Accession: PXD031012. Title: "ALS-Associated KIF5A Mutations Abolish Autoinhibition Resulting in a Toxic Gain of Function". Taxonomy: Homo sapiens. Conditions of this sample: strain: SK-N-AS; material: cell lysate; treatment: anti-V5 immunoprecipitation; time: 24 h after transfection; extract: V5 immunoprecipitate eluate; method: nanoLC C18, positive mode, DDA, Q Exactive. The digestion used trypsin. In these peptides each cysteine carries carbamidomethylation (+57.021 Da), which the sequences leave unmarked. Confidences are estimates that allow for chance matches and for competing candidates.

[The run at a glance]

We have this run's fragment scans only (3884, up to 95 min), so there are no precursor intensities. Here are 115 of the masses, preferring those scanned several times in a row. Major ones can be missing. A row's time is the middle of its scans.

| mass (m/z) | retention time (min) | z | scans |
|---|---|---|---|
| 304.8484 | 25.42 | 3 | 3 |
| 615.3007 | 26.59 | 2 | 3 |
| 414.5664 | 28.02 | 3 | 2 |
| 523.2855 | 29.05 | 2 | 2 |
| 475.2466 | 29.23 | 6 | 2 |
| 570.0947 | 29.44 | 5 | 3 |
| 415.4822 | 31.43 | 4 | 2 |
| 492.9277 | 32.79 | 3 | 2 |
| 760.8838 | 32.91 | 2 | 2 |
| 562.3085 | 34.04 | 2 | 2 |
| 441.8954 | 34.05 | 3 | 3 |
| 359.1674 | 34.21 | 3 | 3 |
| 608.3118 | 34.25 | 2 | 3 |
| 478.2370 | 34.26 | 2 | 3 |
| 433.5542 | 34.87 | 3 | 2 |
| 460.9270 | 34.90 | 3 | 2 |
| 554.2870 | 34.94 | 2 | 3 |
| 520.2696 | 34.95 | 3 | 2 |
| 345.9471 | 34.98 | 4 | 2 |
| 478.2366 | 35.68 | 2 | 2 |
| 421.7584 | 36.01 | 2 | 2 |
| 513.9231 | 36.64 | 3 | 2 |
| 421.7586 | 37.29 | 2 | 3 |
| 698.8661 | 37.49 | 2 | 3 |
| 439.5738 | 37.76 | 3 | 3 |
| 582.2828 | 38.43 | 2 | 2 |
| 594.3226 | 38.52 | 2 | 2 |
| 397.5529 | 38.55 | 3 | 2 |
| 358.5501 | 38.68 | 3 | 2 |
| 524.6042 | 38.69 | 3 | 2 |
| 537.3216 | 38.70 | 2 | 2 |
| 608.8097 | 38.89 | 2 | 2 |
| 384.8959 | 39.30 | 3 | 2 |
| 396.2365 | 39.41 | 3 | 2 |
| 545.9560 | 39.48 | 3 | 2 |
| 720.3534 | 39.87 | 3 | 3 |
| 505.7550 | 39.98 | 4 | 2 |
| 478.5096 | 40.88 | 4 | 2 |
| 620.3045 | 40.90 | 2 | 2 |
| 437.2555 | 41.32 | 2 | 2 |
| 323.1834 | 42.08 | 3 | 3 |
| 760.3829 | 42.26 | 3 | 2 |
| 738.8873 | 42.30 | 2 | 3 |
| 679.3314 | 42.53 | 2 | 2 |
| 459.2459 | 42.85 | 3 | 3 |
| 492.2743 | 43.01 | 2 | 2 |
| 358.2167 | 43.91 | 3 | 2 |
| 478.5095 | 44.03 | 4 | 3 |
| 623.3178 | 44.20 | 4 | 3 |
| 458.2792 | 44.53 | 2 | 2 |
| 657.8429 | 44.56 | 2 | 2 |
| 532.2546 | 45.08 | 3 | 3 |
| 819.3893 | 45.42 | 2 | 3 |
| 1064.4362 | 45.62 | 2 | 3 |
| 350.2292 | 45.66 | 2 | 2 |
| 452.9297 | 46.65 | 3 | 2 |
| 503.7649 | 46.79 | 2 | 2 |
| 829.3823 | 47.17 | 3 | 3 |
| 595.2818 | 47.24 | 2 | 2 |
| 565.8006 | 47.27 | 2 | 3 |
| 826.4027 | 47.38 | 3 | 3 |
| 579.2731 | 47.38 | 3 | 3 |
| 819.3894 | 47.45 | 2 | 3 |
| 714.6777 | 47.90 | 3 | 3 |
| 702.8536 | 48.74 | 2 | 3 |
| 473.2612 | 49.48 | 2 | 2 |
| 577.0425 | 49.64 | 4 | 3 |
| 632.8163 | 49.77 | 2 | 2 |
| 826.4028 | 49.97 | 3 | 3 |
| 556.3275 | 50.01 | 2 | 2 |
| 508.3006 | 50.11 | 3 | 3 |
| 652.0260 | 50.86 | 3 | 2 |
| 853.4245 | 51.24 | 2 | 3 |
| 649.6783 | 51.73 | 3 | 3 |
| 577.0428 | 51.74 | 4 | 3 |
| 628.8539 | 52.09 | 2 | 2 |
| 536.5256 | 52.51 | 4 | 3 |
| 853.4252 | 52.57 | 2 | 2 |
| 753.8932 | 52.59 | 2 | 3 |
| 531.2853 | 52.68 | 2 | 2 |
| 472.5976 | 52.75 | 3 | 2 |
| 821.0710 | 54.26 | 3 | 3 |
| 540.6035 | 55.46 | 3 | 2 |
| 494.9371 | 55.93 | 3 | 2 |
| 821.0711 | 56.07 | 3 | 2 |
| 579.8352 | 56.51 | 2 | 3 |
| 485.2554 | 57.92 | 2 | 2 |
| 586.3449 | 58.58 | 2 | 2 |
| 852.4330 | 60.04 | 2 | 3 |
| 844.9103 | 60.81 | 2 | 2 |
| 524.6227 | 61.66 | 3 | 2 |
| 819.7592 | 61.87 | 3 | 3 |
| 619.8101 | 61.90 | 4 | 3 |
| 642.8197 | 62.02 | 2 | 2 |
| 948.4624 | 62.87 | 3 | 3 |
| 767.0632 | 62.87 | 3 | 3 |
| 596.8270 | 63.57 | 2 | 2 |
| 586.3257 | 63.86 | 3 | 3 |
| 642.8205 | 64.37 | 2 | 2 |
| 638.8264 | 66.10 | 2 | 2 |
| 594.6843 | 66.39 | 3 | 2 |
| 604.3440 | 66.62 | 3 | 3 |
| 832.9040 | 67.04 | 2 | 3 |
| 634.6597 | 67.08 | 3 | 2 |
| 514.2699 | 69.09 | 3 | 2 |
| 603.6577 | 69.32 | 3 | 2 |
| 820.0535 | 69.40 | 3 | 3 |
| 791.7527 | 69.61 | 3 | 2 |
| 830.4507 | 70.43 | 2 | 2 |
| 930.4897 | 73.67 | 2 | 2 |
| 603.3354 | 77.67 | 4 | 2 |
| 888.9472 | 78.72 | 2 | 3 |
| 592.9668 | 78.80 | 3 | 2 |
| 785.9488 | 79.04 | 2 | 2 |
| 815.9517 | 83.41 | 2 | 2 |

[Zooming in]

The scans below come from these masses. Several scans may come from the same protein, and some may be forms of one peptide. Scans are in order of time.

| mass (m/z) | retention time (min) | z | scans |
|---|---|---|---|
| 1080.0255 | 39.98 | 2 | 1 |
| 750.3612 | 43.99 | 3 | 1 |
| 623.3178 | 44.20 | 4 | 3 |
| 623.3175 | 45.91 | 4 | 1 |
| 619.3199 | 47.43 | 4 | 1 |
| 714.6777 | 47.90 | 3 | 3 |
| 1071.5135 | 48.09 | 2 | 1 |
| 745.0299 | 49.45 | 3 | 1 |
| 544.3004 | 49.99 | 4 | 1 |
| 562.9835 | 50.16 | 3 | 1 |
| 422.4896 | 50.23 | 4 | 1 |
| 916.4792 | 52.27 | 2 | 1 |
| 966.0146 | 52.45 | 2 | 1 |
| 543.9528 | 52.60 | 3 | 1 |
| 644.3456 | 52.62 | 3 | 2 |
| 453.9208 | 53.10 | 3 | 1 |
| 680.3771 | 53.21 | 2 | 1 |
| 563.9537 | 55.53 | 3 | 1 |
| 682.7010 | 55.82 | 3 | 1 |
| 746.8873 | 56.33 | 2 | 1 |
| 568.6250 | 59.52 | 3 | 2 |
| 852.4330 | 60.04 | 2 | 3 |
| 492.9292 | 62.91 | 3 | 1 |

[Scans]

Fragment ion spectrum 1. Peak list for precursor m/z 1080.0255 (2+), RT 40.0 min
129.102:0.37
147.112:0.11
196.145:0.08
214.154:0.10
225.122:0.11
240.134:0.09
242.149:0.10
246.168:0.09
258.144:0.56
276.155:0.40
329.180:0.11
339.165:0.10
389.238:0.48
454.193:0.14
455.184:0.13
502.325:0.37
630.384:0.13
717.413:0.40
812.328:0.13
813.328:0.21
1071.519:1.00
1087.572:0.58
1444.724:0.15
Leading candidate: QLDDKDDEINQQSQLIEK, firm
From: Kinesin heavy chain isoform 5A (KIF5A, Q12840)
Matched peaks:
y1 147.112
y2 276.155
y3 389.238
y4 502.325
y5 630.384
y6 717.413
y9 1087.572
y12 1444.724
b2 242.149
y1-H2O 129.102
y2-H2O 258.144
b2-NH3 225.122
b3-H2O 339.165
b4-H2O 454.193
b7-NH3 813.328
a2 214.154
a3 329.180
precursor-NH3++ 1071.519

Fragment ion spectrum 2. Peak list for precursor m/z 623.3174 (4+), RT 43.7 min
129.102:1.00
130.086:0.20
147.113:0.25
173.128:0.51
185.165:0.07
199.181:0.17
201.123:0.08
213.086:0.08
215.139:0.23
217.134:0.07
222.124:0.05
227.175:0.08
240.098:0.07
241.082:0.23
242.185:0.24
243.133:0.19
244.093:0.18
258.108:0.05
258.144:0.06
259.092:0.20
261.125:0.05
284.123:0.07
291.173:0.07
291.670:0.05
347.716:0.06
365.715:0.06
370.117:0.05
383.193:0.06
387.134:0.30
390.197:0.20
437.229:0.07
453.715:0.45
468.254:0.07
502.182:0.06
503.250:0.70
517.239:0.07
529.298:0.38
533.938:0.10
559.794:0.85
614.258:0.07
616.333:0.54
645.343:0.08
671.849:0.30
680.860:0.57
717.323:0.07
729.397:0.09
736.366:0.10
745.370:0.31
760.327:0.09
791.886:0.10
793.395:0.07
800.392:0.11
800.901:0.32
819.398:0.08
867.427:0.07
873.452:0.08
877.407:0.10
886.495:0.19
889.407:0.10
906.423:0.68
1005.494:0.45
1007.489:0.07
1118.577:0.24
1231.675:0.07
Leading candidate: LKQQM[Oxidation]LDQEELLVSTRGDNEK, firm
From: Kinesin heavy chain isoform 5A (KIF5A, Q12840)
Matched peaks:
y1 147.113
y3 390.197
y7 819.398
y8 906.423
y8++ 453.715
y9 1005.494
y9++ 503.250
y10 1118.577
y10++ 559.794
y11 1231.675
y11++ 616.333
y12++ 680.860
y13++ 745.370
b2 242.185
b5 645.343
b7 873.452
b7++ 437.229
y1-H2O 129.102
y1-NH3 130.086
y2-H2O 258.144
y8-NH3 889.407
y12-H2O++ 671.849
y13-H2O++ 736.366
y14-H2O++ 800.392
y14-NH3++ 800.901
int(LL-CO) 199.181
int(EL-CO) 215.139
int(LL) 227.175
int(QE-H2O) 240.098
int(EE-H2O) 241.082
int(EL) 243.133
int(DQ) 244.093
int(QE) 258.108
int(EE) 259.092
int(M[Oxidation]L) 261.125
int(QQM[Oxidation]L) 517.239

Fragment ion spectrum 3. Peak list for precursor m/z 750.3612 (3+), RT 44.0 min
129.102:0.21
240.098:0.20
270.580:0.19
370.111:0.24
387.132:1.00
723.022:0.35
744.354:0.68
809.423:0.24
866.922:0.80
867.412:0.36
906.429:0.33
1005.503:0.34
Leading candidate: QQM[Oxidation]LDQEELLVSTRGDNEK, tentative
From: Kinesin heavy chain isoform 5A (KIF5A, Q12840), if the peptide is right
Matched peaks:
y8 906.429
y9 1005.503
y14++ 809.423
y15++ 866.922
y1-H2O 129.102
b2-NH3 240.098
b3-NH3 387.132
precursor-H2O+++ 744.354

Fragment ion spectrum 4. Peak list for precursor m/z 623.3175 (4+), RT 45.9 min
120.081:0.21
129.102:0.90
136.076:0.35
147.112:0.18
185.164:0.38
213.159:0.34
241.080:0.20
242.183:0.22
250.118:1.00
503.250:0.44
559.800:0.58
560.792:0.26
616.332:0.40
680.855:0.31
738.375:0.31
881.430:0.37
Same precursor as scan 2, but 2 min later. Shared peaks include that scan's b2, y1, y9++, y11++ and y12++.
Leading candidate: LKQQM[Oxidation]LDQEELLVSTRGDNEK, good
From: Kinesin heavy chain isoform 5A (KIF5A, Q12840)
Matched peaks:
y1 147.112
y9++ 503.250
y11++ 616.332
y12++ 680.855
b2 242.183
y1-H2O 129.102

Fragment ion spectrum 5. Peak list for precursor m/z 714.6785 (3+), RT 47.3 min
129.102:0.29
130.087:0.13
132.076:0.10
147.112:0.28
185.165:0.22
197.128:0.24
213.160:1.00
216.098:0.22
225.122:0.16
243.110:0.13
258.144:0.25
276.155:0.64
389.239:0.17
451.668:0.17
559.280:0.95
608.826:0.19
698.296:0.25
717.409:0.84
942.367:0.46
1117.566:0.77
Compared with scan 1, this peptide measures about 17.02 Da lighter. The peaks in common include that scan's y1, y2, y3 and y6. Shifted by that mass: scan 1's b2 to 225.122.
Leading candidate: [Gln->pyro-Glu]-QLDDKDDEINQQSQLIEK, good
From: Kinesin heavy chain isoform 5A (KIF5A, Q12840)
Matched peaks:
y1 147.112
y2 276.155
y3 389.239
y6 717.409
b2 225.122
b6 698.296
b8 942.367
y1-H2O 129.102
y1-NH3 130.087
y2-H2O 258.144
a2 197.128
int(QS) 216.098
int(NQ) 243.110

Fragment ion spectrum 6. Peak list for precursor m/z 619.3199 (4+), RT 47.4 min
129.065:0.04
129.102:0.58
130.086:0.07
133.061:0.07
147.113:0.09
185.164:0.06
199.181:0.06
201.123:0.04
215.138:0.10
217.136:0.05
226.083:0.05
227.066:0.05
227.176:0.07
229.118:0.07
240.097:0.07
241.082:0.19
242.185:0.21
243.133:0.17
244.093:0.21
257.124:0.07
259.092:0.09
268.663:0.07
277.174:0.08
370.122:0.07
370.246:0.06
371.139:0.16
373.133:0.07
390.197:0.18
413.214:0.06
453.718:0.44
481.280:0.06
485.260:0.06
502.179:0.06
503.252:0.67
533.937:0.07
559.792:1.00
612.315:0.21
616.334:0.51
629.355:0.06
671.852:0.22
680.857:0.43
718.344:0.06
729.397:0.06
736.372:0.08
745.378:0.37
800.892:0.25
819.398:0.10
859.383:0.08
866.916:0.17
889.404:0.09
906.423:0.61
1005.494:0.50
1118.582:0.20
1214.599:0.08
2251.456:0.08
Against scan 2, the neutral mass is about 15.99 Da lighter. The peaks in common include scan 2's y8++, y9, y9++, y10, y10++, y11++, y12++ and y13++. Shifted by that mass: that scan's b5 to 629.355.
Leading candidate: LKQQMLDQEELLVSTRGDNEK, firm
From: Kinesin heavy chain isoform 5A (KIF5A, Q12840)
Matched peaks:
y1 147.113
y3 390.197
y6 718.344
y7 819.398
y8 906.423
y8++ 453.718
y9 1005.494
y9++ 503.252
y10 1118.582
y10++ 559.792
y11++ 616.334
y12++ 680.857
y13++ 745.378
y15++ 866.916
b2 242.185
b3 370.246
b5 629.355
y1-H2O 129.102
y1-NH3 130.086
y8-NH3 889.404
y12-H2O++ 671.852
y13-H2O++ 736.372
y14-NH3++ 800.892
b4-NH3 481.280
b5-NH3 612.315
int(LL-CO) 199.181
int(LD-CO) 201.123
int(EL-CO) 215.138
int(LL) 227.176
int(LD) 229.118
int(EE-H2O) 241.082
int(EL) 243.133
int(DQ) 244.093
int(QQ) 257.124
int(EE) 259.092
int(DQE) 373.133
int(EELL) 485.260
int(DQEE) 502.179

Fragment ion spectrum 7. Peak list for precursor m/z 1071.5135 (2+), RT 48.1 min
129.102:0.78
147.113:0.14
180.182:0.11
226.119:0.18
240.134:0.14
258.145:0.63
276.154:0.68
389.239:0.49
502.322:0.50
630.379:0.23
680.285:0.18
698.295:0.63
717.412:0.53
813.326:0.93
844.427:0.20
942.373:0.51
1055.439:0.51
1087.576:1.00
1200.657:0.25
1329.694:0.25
Same neutral mass as scan 5, in a different charge state. Shared peaks include scan 5's b6, b8, y1, y2, y3 and y6.
Leading candidate: [Gln->pyro-Glu]-QLDDKDDEINQQSQLIEK, firm
From: Kinesin heavy chain isoform 5A (KIF5A, Q12840)
Matched peaks:
y1 147.113
y2 276.154
y3 389.239
y4 502.322
y5 630.379
y6 717.412
y9 1087.576
y10 1200.657
y11 1329.694
y14++ 844.427
b6 698.295
b7 813.326
b8 942.373
b9 1055.439
y1-H2O 129.102
y2-H2O 258.145
b6-H2O 680.285

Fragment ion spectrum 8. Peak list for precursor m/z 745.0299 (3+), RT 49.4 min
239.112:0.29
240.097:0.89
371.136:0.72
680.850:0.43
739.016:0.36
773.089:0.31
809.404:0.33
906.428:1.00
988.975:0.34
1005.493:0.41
Compared with scan 6, this peptide measures about 241.18 Da lighter. The peaks in common include that scan's y8, y9 and y12++.
Leading candidate: QQMLDQEELLVSTRGDNEK, good
From: Kinesin heavy chain isoform 5A (KIF5A, Q12840)
Matched peaks:
y8 906.428
y9 1005.493
y12++ 680.850
y14++ 809.404
y17++ 988.975
b2-H2O 239.112
b2-NH3 240.097
b3-NH3 371.136
precursor-H2O+++ 739.016

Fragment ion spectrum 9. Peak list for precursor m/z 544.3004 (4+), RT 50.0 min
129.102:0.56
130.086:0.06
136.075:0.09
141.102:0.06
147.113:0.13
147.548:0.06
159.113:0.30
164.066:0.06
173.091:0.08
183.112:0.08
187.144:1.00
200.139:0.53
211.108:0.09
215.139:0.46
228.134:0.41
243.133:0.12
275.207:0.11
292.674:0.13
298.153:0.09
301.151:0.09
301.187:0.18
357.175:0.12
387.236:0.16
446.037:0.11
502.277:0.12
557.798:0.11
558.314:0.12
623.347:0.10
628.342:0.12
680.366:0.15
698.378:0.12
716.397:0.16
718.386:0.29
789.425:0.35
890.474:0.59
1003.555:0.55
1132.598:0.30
Leading candidate: TIKNTASVNLELTAEQWKK, firm
From: Kinesin heavy chain isoform 5A (KIF5A, Q12840)
Matched peaks:
y1 147.113
y2 275.207
y5 718.386
y6 789.425
y7 890.474
y8 1003.555
y8++ 502.277
y9 1132.598
y10++ 623.347
y11++ 680.366
b2 215.139
b7 716.397
y1-H2O 129.102
y1-NH3 130.086
y9-H2O++ 557.798
b7-H2O 698.378
a2 187.144
int(TA) 173.091
int(NL-CO) 200.139
int(NL) 228.134
int(LE) 243.133
int(SVN) 301.151
int(NLE) 357.175

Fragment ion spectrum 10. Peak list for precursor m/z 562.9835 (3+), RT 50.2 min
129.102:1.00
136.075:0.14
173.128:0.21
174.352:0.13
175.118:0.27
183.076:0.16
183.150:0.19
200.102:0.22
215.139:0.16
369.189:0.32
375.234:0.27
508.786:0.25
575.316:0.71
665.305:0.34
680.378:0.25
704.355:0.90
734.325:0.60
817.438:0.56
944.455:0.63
Leading candidate: AQKETIAKLEAELSR, firm
From: Kinesin heavy chain isoform 5A (KIF5A, Q12840)
Matched peaks:
y1 175.118
y3 375.234
y5 575.316
y6 704.355
y7 817.438
y9++ 508.786
y12++ 680.378
b2 200.102
b2-NH3 183.076
int(TI) 215.139

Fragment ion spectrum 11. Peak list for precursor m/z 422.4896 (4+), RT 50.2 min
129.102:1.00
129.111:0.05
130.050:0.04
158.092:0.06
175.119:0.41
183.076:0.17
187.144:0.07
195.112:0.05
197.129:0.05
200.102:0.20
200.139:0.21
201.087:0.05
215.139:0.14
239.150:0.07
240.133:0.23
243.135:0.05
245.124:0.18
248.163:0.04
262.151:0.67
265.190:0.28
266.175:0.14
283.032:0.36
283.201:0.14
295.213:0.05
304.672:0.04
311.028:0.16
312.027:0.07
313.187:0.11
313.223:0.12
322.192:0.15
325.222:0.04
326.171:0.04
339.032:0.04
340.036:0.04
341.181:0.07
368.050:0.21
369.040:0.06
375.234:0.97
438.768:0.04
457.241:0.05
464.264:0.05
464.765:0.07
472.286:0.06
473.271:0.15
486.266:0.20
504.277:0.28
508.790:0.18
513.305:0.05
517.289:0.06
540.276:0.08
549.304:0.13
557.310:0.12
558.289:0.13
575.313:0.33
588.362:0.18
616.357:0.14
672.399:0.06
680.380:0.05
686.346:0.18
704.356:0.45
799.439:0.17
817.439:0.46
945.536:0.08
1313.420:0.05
The same neutral mass as scan 10, in a different charge state and at about the same time. The peaks in common include scan 10's b2, y1, y3, y5, y6, y7, y9++ and y12++.
Leading candidate: AQKETIAKLEAELSR, firm
From: Kinesin heavy chain isoform 5A (KIF5A, Q12840)
Matched peaks:
y1 175.119
y2 262.151
y3 375.234
y4 504.277
y5 575.313
y6 704.356
y7 817.439
y8 945.536
y8++ 473.271
y9++ 508.790
y12++ 680.380
b2 200.102
b4 457.241
b5 558.289
y1-NH3 158.092
y2-NH3 245.124
y4-H2O 486.266
y6-H2O 686.346
y8-H2O++ 464.264
b2-NH3 183.076
b5-H2O 540.276
int(TI-CO) 187.144
int(TI-H2O) 197.129
int(AK) 200.139
int(EA) 201.087
int(TI) 215.139
int(LE) 243.135
int(IAK) 313.223

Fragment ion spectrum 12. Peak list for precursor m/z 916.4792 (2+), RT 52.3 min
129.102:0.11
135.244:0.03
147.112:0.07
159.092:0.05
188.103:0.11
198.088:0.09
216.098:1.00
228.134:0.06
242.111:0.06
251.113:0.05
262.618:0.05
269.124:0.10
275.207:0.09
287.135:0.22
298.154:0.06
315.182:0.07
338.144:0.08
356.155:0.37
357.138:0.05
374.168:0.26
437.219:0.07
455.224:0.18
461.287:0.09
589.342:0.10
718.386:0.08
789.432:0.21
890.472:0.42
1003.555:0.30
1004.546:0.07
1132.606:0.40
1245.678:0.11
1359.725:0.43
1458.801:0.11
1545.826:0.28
Relative to scan 9, this peptide measures about 342.23 Da lighter. The peaks in common include scan 9's y1, y2, y5, y6, y7, y8 and y9. Moved by the same mass: that scan's b7 to 374.168 (b4 here).
Leading candidate: NTASVNLELTAEQWKK, firm
From: Kinesin heavy chain isoform 5A (KIF5A, Q12840)
Matched peaks:
y1 147.112
y2 275.207
y3 461.287
y4 589.342
y5 718.386
y6 789.432
y7 890.472
y8 1003.555
y9 1132.606
y10 1245.678
y11 1359.725
y12 1458.801
y13 1545.826
b2 216.098
b3 287.135
b4 374.168
y1-H2O 129.102
b2-H2O 198.088
b3-H2O 269.124
b4-H2O 356.155
b4-NH3 357.138
b5-H2O 455.224
a2 188.103
int(NL) 228.134
int(WK) 315.182
immonium W 159.092

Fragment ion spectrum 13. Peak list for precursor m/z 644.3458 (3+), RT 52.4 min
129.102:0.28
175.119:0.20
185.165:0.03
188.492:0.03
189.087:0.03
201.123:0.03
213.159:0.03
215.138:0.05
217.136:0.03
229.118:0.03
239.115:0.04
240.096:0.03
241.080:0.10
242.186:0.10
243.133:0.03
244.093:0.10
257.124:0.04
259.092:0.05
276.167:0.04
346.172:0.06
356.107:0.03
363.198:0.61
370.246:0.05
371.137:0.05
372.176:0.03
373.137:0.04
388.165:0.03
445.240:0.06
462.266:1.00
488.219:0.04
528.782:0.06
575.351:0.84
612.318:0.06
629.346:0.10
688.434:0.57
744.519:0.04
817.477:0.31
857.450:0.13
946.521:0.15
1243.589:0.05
Compared with scan 6, the neutral mass is about 543.23 Da lighter. The peaks in common include that scan's b2, b3 and b5. Moved by the same mass: scan 6's y7 to 276.167 (y2 here), y8 to 363.198 (y3 here), y9 to 462.266 (y4 here), y10 to 575.351 (y5 here).
Leading candidate: LKQQMLDQEELLVSTR, firm
From: Kinesin heavy chain isoform 5A (KIF5A, Q12840)
Matched peaks:
y1 175.119
y2 276.167
y3 363.198
y4 462.266
y5 575.351
y6 688.434
y7 817.477
y8 946.521
b2 242.186
b3 370.246
b5 629.346
b7 857.450
b10 1243.589
y3-NH3 346.172
y4-NH3 445.240
y9-H2O++ 528.782
b5-NH3 612.318
int(LV-CO) 185.165
int(ST) 189.087
int(LD-CO) 201.123
int(LV) 213.159
int(EL-CO) 215.138
int(LD) 229.118
int(EE-H2O) 241.080
int(EL) 243.133
int(DQ) 244.093
int(QQ) 257.124
int(EE) 259.092
int(EEL) 372.176
int(DQE) 373.137
int(QQM) 388.165
int(QMLD) 488.219

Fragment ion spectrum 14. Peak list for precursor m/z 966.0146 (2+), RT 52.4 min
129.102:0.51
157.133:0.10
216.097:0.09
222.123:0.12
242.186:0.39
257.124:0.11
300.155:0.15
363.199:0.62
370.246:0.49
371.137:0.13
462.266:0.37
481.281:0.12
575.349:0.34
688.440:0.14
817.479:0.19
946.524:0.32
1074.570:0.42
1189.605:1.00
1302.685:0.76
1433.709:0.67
Same neutral mass as scan 13, at another charge and at about the same time. Shared peaks include that scan's b2, b3, y3, y4, y5, y6, y7 and y8.
Leading candidate: LKQQMLDQEELLVSTR, firm
From: Kinesin heavy chain isoform 5A (KIF5A, Q12840)
Matched peaks:
y3 363.199
y4 462.266
y5 575.349
y6 688.440
y7 817.479
y8 946.524
y9 1074.570
y10 1189.605
y11 1302.685
y12 1433.709
b2 242.186
b3 370.246
b4-NH3 481.281
int(QQ) 257.124

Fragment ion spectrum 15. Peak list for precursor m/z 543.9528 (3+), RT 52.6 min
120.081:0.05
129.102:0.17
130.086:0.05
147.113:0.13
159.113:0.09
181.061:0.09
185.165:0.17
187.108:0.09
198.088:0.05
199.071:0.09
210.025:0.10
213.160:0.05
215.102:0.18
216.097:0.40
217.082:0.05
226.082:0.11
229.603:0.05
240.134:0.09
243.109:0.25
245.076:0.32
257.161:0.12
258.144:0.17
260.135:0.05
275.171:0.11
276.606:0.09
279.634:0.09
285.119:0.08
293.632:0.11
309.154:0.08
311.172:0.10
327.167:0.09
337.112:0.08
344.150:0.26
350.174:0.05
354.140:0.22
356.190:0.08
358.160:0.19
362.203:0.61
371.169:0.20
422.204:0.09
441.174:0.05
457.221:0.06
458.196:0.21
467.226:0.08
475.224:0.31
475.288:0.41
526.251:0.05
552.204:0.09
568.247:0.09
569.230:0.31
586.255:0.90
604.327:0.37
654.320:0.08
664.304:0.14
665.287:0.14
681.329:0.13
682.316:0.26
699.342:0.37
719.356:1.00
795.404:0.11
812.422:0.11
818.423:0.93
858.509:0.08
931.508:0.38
Leading candidate: SQQNQLLVDELSQK, firm
From: Kinesin heavy chain isoform 5A (KIF5A, Q12840)
Matched peaks:
y1 147.113
y2 275.171
y3 362.203
y4 475.288
y5 604.327
y6 719.356
y7 818.423
y8 931.508
b2 216.097
b3 344.150
b4 458.196
b5 586.255
b6 699.342
b7 812.422
y1-H2O 129.102
y1-NH3 130.086
y2-H2O 257.161
y2-NH3 258.144
b2-H2O 198.088
b2-NH3 199.071
b4-NH3 441.174
b5-H2O 568.247
b5-NH3 569.230
b6-H2O 681.329
b6-NH3 682.316
b7-NH3 795.404
int(LV-CO) 185.165
int(VD-CO) 187.108
int(LV) 213.160
int(VD) 215.102
int(DE-CO) 217.082
int(QN) 243.109
int(DE) 245.076
int(NQL) 356.190
int(DEL) 358.160
int(QQN) 371.169

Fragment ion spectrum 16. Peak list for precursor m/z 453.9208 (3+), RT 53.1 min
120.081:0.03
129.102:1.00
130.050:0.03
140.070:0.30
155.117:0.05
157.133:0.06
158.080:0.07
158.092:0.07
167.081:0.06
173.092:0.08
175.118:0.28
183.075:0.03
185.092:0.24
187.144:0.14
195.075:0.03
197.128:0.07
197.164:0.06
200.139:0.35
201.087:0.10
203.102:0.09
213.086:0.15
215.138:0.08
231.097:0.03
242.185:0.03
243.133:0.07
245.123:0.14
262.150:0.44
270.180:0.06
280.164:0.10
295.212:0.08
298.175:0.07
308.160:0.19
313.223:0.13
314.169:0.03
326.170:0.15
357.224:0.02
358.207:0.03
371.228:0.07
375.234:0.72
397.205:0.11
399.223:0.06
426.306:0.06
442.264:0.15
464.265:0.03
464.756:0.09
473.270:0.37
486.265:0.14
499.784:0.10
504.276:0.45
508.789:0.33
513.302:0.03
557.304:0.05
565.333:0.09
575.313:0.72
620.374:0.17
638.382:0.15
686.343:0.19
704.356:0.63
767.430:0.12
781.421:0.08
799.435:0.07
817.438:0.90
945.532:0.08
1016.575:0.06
Relative to scan 10, the neutral mass is about 327.19 Da lighter. Recurring here: scan 10's y1, y3, y5, y6, y7 and y9++.
Leading candidate: ETIAKLEAELSR, firm
From: Kinesin heavy chain isoform 5A (KIF5A, Q12840)
Matched peaks:
y1 175.118
y2 262.150
y3 375.234
y4 504.276
y5 575.313
y6 704.356
y7 817.438
y8 945.532
y8++ 473.270
y9 1016.575
y9++ 508.789
y10++ 565.333
b2 231.097
y1-NH3 158.092
y2-NH3 245.123
y3-H2O 357.224
y3-NH3 358.207
y4-H2O 486.265
y5-H2O 557.304
y6-H2O 686.343
y7-H2O 799.435
y8-H2O++ 464.265
y8-NH3++ 464.756
y9-H2O++ 499.784
b2-H2O 213.086
b3-H2O 326.170
b4-H2O 397.205
b6-H2O 638.382
b7-H2O 767.430
a2 203.102
int(EA-CO) 173.092
int(EA-H2O) 183.075
int(TI-CO) 187.144
int(TI-H2O) 197.128
int(AK) 200.139
int(EA) 201.087
int(TI) 215.138
int(KL) 242.185
int(LE) 243.133
int(IAK) 313.223
int(LEA) 314.169
int(KLE) 371.228
int(IAKL) 426.306
int(AKLE) 442.264

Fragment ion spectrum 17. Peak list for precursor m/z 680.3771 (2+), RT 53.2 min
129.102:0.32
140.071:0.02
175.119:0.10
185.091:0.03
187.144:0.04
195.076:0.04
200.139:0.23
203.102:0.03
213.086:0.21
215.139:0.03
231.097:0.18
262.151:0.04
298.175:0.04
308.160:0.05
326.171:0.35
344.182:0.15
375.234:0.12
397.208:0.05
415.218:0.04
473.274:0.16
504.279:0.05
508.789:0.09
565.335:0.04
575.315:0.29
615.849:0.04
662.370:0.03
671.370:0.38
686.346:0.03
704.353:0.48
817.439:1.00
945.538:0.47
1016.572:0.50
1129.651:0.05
The same neutral mass as scan 16, in a different charge state and at about the same time. Recurring here: that scan's y5, y6, y7, y8, y8++, y9, y9++ and y10++.
Leading candidate: ETIAKLEAELSR, firm
From: Kinesin heavy chain isoform 5A (KIF5A, Q12840)
Matched peaks:
y1 175.119
y2 262.151
y3 375.234
y4 504.279
y5 575.315
y6 704.353
y7 817.439
y8 945.538
y8++ 473.274
y9 1016.572
y9++ 508.789
y10 1129.651
y10++ 565.335
y11++ 615.849
b2 231.097
b3 344.182
b4 415.218
y6-H2O 686.346
b2-H2O 213.086
b3-H2O 326.171
b4-H2O 397.208
a2 203.102
precursor-H2O++ 671.370
int(TI-CO) 187.144
int(AK) 200.139
int(TI) 215.139

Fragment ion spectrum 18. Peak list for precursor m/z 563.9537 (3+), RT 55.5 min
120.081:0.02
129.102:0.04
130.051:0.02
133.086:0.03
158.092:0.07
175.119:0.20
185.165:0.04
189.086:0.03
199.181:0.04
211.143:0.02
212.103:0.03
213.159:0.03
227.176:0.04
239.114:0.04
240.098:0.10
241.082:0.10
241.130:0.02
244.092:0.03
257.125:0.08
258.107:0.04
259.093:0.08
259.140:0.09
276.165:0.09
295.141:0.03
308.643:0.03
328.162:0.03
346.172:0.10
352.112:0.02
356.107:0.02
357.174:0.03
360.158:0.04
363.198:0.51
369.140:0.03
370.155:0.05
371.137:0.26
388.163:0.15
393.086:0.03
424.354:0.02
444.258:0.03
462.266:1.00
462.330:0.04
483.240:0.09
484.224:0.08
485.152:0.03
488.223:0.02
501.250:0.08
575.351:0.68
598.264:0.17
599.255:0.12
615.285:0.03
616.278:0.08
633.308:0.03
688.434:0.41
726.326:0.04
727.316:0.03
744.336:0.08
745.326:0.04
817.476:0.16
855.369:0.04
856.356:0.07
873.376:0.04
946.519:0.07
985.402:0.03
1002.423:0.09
Against scan 14, the neutral mass is about 241.18 Da lighter. Shared peaks include that scan's y3, y4, y5, y6, y7 and y8.
Leading candidate: QQMLDQEELLVSTR, firm
From: Kinesin heavy chain isoform 5A (KIF5A, Q12840)
Matched peaks:
y1 175.119
y2 276.165
y3 363.198
y4 462.266
y5 575.351
y6 688.434
y7 817.476
y8 946.519
b2 257.125
b3 388.163
b4 501.250
b5 616.278
b6 744.336
b7 873.376
b8 1002.423
y1-NH3 158.092
y2-NH3 259.140
y3-NH3 346.172
y4-H2O 444.258
b2-H2O 239.114
b2-NH3 240.098
b3-H2O 370.155
b3-NH3 371.137
b4-H2O 483.240
b4-NH3 484.224
b5-H2O 598.264
b6-H2O 726.326
b7-H2O 855.369
b7-NH3 856.356
int(LV-CO) 185.165
int(ST) 189.086
int(LL-CO) 199.181
int(LV) 213.159
int(LL) 227.176
int(EE-H2O) 241.082
int(DQ) 244.092
int(QE) 258.107
int(EE) 259.093
int(LDQ) 357.174
int(MLD) 360.158

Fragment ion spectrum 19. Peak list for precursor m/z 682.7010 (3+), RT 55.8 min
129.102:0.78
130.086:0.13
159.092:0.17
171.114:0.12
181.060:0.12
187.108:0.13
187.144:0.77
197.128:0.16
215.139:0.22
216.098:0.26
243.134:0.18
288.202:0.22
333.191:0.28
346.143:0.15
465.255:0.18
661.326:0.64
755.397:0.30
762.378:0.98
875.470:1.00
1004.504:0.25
Relative to scan 9, this peptide measures about 128.09 Da lighter. Shared peaks include scan 9's b2. Moved by the same mass: that scan's y6 to 661.326 (y5 here), y7 to 762.378 (y6 here), y8 to 875.470 (y7 here), y9 to 1004.504 (y8 here).
Leading candidate: TIKNTASVNLELTAEQWK, good
From: Kinesin heavy chain isoform 5A (KIF5A, Q12840)
Matched peaks:
y2 333.191
y5 661.326
y6 762.378
y7 875.470
y8 1004.504
b2 215.139
b9++ 465.255
y1-H2O 129.102
y1-NH3 130.086
b2-H2O 197.128
a2 187.144
int(SV) 187.108
int(NT) 216.098
int(LE) 243.134
immonium W 159.092

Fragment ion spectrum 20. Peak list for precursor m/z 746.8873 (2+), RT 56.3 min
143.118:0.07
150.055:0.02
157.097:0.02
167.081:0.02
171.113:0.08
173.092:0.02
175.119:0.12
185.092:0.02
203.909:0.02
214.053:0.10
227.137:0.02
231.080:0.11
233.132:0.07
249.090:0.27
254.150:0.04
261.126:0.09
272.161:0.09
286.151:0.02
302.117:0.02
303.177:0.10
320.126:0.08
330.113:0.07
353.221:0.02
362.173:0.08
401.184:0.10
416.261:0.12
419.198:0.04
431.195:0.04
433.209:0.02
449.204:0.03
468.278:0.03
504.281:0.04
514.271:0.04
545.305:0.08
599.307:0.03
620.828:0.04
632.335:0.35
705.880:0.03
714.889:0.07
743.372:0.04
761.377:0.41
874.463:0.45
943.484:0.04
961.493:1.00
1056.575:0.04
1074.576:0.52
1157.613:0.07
Leading candidate: VATM[Oxidation]LSLESELQR, firm
From: Kinesin heavy chain isoform 5A (KIF5A, Q12840)
Matched peaks:
y1 175.119
y2 303.177
y3 416.261
y4 545.305
y5 632.335
y6 761.377
y7 874.463
y8 961.493
y9 1074.576
b2 171.113
b3 272.161
b4 419.198
y2-NH3 286.151
y6-H2O 743.372
y8-H2O 943.484
y9-H2O 1056.575
y10-CH4SO 1157.613
b3-H2O 254.150
b4-H2O 401.184
b5-CH4SO 468.278
b5-H2O 514.271
a2 143.118
precursor-CH4SO++ 714.889
int(AT) 173.092
int(TM[Oxidation]-H2O) 231.080
int(M[Oxidation]L-CO) 233.132
int(TM[Oxidation]) 249.090
int(M[Oxidation]L) 261.126
int(ATM[Oxidation]-H2O) 302.117
int(ATM[Oxidation]) 320.126
int(TM[Oxidation]L) 362.173
int(ATM[Oxidation]L) 433.209
int(TM[Oxidation]LS) 449.204

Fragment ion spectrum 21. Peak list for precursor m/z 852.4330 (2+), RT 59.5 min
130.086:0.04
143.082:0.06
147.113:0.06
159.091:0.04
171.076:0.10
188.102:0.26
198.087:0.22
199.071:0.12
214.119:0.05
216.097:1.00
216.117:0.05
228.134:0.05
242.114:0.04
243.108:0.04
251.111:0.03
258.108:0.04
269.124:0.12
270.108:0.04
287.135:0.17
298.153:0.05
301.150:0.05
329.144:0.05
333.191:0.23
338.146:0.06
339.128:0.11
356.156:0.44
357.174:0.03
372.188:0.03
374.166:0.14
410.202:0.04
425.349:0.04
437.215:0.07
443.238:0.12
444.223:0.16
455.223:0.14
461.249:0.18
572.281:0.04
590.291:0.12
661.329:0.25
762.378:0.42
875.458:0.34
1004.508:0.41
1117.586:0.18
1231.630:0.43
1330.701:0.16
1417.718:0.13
Compared with scan 12, this peptide measures about 128.09 Da lighter. Shared peaks include that scan's b2, b3, b4 and y1. Moved by the same mass: scan 12's y3 to 333.191 (y2 here), y4 to 461.249 (y3 here), y5 to 590.291 (y4 here), y6 to 661.329 (y5 here), y7 to 762.378 (y6 here).
Leading candidate: NTASVNLELTAEQWK, firm
From: Kinesin heavy chain isoform 5A (KIF5A, Q12840)
Matched peaks:
y1 147.113
y2 333.191
y3 461.249
y4 590.291
y5 661.329
y6 762.378
y7 875.458
y8 1004.508
y9 1117.586
y10 1231.630
y11 1330.701
y12 1417.718
b2 216.097
b3 287.135
b4 374.166
y1-NH3 130.086
y3-H2O 443.238
y3-NH3 444.223
y4-H2O 572.281
b2-H2O 198.087
b2-NH3 199.071
b3-H2O 269.124
b3-NH3 270.108
b4-H2O 356.156
b5-H2O 455.223
a2 188.102
int(VN) 214.119
int(NL) 228.134
int(EQ) 258.108
int(SVN) 301.150
int(AEQ) 329.144
int(NLE) 357.174
int(ASVN) 372.188
immonium W 159.091

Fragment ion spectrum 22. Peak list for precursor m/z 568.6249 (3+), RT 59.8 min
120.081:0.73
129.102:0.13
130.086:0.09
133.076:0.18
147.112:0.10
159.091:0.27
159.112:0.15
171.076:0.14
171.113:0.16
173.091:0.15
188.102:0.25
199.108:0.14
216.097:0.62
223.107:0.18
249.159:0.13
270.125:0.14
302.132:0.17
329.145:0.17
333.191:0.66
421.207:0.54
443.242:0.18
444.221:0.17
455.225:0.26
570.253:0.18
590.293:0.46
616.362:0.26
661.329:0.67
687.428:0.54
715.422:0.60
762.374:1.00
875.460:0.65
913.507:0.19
The same neutral mass as scan 21, at another charge and at about the same time. The peaks in common include scan 21's b2, y1, y2, y4, y5, y6 and y7.
Leading candidate: NTASVNLELTAEQWK, firm
From: Kinesin heavy chain isoform 5A (KIF5A, Q12840)
Matched peaks:
y1 147.112
y2 333.191
y4 590.293
y5 661.329
y6 762.374
y7 875.460
b2 216.097
y1-H2O 129.102
y1-NH3 130.086
y3-H2O 443.242
y3-NH3 444.221
b5-H2O 455.225
b6-NH3 570.253
a2 188.102
int(TA) 173.091
int(TAE) 302.132
int(AEQ) 329.145
immonium W 159.091

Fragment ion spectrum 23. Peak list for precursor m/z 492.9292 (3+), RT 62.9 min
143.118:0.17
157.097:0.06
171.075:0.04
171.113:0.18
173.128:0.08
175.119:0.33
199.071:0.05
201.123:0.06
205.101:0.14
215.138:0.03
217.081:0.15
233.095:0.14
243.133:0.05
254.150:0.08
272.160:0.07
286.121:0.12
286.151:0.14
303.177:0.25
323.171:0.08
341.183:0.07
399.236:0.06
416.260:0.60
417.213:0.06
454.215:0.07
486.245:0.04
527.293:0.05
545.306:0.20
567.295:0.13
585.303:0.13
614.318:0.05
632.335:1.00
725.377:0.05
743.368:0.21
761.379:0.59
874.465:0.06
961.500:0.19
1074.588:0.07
Against scan 20, this peptide measures about 15.99 Da lighter. Shared peaks include scan 20's y2, y3, y4, y5, y6, y7, y8 and y9.
Leading candidate: VATMLSLESELQR, firm
From: Kinesin heavy chain isoform 5A (KIF5A, Q12840)
Matched peaks:
y1 175.119
y2 303.177
y3 416.260
y4 545.306
y5 632.335
y6 761.379
y7 874.465
y8 961.500
y9 1074.588
b2 171.113
b3 272.160
y2-NH3 286.151
y3-NH3 399.236
y4-H2O 527.293
y5-H2O 614.318
y6-H2O 743.368
b3-H2O 254.150
b6-H2O 585.303
a2 143.118
int(LS-CO) 173.128
int(ES-H2O) 199.071
int(LS) 201.123
int(TM-CO) 205.101
int(LE-CO) 215.138
int(ES) 217.081
int(TM) 233.095
int(LE) 243.133
int(ATML) 417.213

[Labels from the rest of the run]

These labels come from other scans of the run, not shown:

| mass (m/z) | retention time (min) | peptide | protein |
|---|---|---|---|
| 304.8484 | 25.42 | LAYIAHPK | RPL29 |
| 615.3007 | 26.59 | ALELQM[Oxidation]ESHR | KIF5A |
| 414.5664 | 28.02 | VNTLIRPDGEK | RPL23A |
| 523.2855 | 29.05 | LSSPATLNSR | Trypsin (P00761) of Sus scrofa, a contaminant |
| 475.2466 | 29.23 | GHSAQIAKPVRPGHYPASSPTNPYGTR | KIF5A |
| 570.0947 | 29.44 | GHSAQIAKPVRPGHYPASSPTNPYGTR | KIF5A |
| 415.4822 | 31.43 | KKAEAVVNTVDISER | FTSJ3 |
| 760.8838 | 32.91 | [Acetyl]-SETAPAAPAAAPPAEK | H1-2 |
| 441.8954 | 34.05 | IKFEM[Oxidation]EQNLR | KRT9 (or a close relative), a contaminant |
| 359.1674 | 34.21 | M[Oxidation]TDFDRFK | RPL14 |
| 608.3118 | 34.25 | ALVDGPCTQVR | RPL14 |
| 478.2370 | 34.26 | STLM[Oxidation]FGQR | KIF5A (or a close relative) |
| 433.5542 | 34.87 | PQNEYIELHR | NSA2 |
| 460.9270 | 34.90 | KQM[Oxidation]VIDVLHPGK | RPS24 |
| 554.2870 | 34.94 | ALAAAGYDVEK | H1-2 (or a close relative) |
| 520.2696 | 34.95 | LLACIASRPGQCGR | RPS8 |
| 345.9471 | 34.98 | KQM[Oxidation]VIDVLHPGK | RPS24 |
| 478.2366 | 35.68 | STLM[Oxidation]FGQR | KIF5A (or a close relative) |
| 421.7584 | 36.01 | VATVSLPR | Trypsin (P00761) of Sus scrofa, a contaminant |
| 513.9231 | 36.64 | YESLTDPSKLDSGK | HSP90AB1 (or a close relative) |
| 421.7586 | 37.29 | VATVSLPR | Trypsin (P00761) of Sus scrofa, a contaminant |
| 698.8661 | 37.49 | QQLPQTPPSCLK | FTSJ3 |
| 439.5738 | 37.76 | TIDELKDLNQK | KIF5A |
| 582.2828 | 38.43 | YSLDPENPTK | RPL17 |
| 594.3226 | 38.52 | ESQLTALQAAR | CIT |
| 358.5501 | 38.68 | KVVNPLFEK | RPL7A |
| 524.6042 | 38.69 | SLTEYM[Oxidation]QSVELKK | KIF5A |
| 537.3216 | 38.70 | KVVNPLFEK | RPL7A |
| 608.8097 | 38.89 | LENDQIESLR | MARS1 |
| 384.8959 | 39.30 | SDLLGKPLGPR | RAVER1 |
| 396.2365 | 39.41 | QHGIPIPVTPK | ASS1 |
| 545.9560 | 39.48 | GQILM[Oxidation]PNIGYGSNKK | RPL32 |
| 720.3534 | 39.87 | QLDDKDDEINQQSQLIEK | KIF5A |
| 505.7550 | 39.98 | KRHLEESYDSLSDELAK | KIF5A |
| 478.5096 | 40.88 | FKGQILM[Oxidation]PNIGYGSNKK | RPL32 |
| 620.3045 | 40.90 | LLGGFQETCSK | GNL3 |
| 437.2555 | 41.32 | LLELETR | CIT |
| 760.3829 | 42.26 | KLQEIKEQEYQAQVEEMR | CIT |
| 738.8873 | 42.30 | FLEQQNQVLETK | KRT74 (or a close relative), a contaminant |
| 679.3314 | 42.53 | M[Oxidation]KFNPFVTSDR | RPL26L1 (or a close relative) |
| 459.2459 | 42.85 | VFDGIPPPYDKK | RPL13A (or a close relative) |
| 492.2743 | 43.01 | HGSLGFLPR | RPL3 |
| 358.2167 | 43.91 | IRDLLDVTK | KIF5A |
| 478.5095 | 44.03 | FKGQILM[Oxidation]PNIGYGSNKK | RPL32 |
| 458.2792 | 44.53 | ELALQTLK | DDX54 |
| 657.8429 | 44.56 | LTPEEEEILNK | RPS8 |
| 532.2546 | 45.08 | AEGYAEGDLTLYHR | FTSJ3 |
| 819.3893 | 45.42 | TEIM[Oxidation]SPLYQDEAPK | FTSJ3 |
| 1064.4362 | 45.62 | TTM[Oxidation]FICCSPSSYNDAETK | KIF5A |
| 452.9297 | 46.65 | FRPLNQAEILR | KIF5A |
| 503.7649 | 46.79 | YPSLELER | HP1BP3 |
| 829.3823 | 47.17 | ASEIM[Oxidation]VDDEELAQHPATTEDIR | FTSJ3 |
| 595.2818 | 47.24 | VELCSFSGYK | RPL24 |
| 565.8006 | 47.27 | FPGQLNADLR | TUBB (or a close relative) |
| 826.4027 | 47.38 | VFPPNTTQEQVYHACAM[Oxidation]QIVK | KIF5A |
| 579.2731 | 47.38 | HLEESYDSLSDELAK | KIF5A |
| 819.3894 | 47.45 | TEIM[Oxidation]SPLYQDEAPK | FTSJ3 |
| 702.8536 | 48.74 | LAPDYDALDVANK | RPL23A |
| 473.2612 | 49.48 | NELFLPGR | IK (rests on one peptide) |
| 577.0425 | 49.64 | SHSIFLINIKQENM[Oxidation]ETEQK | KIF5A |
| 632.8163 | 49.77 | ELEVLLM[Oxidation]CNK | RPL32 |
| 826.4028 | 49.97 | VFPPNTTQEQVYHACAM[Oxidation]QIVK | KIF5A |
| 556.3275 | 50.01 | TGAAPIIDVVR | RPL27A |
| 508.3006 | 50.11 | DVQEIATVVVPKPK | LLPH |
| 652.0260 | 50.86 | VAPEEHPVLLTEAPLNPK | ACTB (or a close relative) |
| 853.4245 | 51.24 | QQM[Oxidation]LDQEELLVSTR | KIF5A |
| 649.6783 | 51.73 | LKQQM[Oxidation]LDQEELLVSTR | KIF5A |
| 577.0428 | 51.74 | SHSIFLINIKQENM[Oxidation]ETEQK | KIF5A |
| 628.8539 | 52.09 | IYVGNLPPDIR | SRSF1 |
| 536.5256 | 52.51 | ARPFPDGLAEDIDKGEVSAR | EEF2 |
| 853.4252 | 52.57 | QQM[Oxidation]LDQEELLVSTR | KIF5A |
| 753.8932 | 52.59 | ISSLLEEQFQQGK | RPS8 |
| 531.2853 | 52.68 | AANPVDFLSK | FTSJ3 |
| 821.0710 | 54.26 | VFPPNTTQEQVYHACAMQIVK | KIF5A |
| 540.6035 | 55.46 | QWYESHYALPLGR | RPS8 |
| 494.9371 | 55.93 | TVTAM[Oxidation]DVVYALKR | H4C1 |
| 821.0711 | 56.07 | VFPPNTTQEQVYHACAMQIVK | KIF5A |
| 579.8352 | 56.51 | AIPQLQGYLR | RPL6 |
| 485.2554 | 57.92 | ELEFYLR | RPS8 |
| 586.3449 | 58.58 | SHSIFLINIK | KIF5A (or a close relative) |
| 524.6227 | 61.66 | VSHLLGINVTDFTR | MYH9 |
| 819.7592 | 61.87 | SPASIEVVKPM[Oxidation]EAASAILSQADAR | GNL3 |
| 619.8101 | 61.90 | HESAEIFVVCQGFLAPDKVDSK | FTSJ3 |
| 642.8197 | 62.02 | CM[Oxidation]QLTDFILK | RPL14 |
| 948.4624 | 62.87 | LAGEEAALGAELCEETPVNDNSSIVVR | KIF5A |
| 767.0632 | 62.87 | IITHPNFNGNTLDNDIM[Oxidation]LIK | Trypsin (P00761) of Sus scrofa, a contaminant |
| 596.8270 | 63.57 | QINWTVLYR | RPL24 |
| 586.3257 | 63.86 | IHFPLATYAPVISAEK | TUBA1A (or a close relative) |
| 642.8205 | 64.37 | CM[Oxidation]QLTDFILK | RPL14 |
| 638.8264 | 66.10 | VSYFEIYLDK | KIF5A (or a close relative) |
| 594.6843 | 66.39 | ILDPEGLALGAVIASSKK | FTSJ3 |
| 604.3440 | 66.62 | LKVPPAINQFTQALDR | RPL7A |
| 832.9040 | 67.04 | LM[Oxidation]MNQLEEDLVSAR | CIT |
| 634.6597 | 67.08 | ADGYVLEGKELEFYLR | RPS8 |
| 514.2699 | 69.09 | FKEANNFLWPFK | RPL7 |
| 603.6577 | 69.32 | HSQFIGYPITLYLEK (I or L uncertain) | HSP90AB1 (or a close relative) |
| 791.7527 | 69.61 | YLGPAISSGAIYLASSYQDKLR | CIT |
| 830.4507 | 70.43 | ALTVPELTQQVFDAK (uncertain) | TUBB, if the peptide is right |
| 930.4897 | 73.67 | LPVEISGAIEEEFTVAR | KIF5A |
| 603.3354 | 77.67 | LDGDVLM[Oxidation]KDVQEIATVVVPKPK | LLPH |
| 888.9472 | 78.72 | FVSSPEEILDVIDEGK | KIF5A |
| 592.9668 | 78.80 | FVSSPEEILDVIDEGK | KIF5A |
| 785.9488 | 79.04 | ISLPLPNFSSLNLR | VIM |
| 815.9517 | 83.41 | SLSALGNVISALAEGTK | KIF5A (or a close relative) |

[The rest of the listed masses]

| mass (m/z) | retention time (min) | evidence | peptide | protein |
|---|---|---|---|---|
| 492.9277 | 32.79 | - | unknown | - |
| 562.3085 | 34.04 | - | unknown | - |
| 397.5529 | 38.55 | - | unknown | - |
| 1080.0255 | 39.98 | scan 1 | QLDDKDDEINQQSQLIEK | KIF5A |
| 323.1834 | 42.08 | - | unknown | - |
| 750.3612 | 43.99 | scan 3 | QQM[Oxidation]LDQEELLVSTRGDNEK (uncertain) | KIF5A, if the peptide is right |
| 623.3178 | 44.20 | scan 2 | LKQQM[Oxidation]LDQEELLVSTRGDNEK | KIF5A |
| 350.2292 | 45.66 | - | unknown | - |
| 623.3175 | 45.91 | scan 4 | LKQQM[Oxidation]LDQEELLVSTRGDNEK | KIF5A |
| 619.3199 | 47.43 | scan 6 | LKQQMLDQEELLVSTRGDNEK | KIF5A |
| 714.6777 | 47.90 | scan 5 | [Gln->pyro-Glu]-QLDDKDDEINQQSQLIEK | KIF5A |
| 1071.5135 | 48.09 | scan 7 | [Gln->pyro-Glu]-QLDDKDDEINQQSQLIEK | KIF5A |
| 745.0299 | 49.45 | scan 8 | QQMLDQEELLVSTRGDNEK | KIF5A |
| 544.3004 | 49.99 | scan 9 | TIKNTASVNLELTAEQWKK | KIF5A |
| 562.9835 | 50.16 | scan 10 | AQKETIAKLEAELSR | KIF5A |
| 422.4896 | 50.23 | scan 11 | AQKETIAKLEAELSR | KIF5A |
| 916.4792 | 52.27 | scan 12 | NTASVNLELTAEQWKK | KIF5A |
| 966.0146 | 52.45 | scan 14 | LKQQMLDQEELLVSTR | KIF5A |
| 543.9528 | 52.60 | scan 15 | SQQNQLLVDELSQK | KIF5A |
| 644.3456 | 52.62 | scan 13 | LKQQMLDQEELLVSTR | KIF5A |
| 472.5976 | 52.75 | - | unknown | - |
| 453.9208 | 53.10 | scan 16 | ETIAKLEAELSR | KIF5A |
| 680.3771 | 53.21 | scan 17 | ETIAKLEAELSR | KIF5A |
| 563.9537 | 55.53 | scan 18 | QQMLDQEELLVSTR | KIF5A |
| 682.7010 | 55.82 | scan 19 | TIKNTASVNLELTAEQWK | KIF5A |
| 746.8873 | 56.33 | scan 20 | VATM[Oxidation]LSLESELQR | KIF5A |
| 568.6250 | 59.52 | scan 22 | NTASVNLELTAEQWK | KIF5A |
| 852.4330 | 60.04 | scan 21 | NTASVNLELTAEQWK | KIF5A |
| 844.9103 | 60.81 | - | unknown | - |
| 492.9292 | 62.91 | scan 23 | VATMLSLESELQR | KIF5A |
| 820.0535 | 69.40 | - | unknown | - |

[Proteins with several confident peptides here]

- Scans 1, 2, 4, 5, 6, 7, 8, 9, 10, 11, 12, 13, 14, 15, 16, 17, 18, 19, 20, 21, 22 and 23: 13 peptides of Kinesin heavy chain isoform 5A (KIF5A, Q12840). These scans cover residues 326-344, 355-369, 427-465 and 509-535 of its 1032 residues. Scan 3 may belong here too.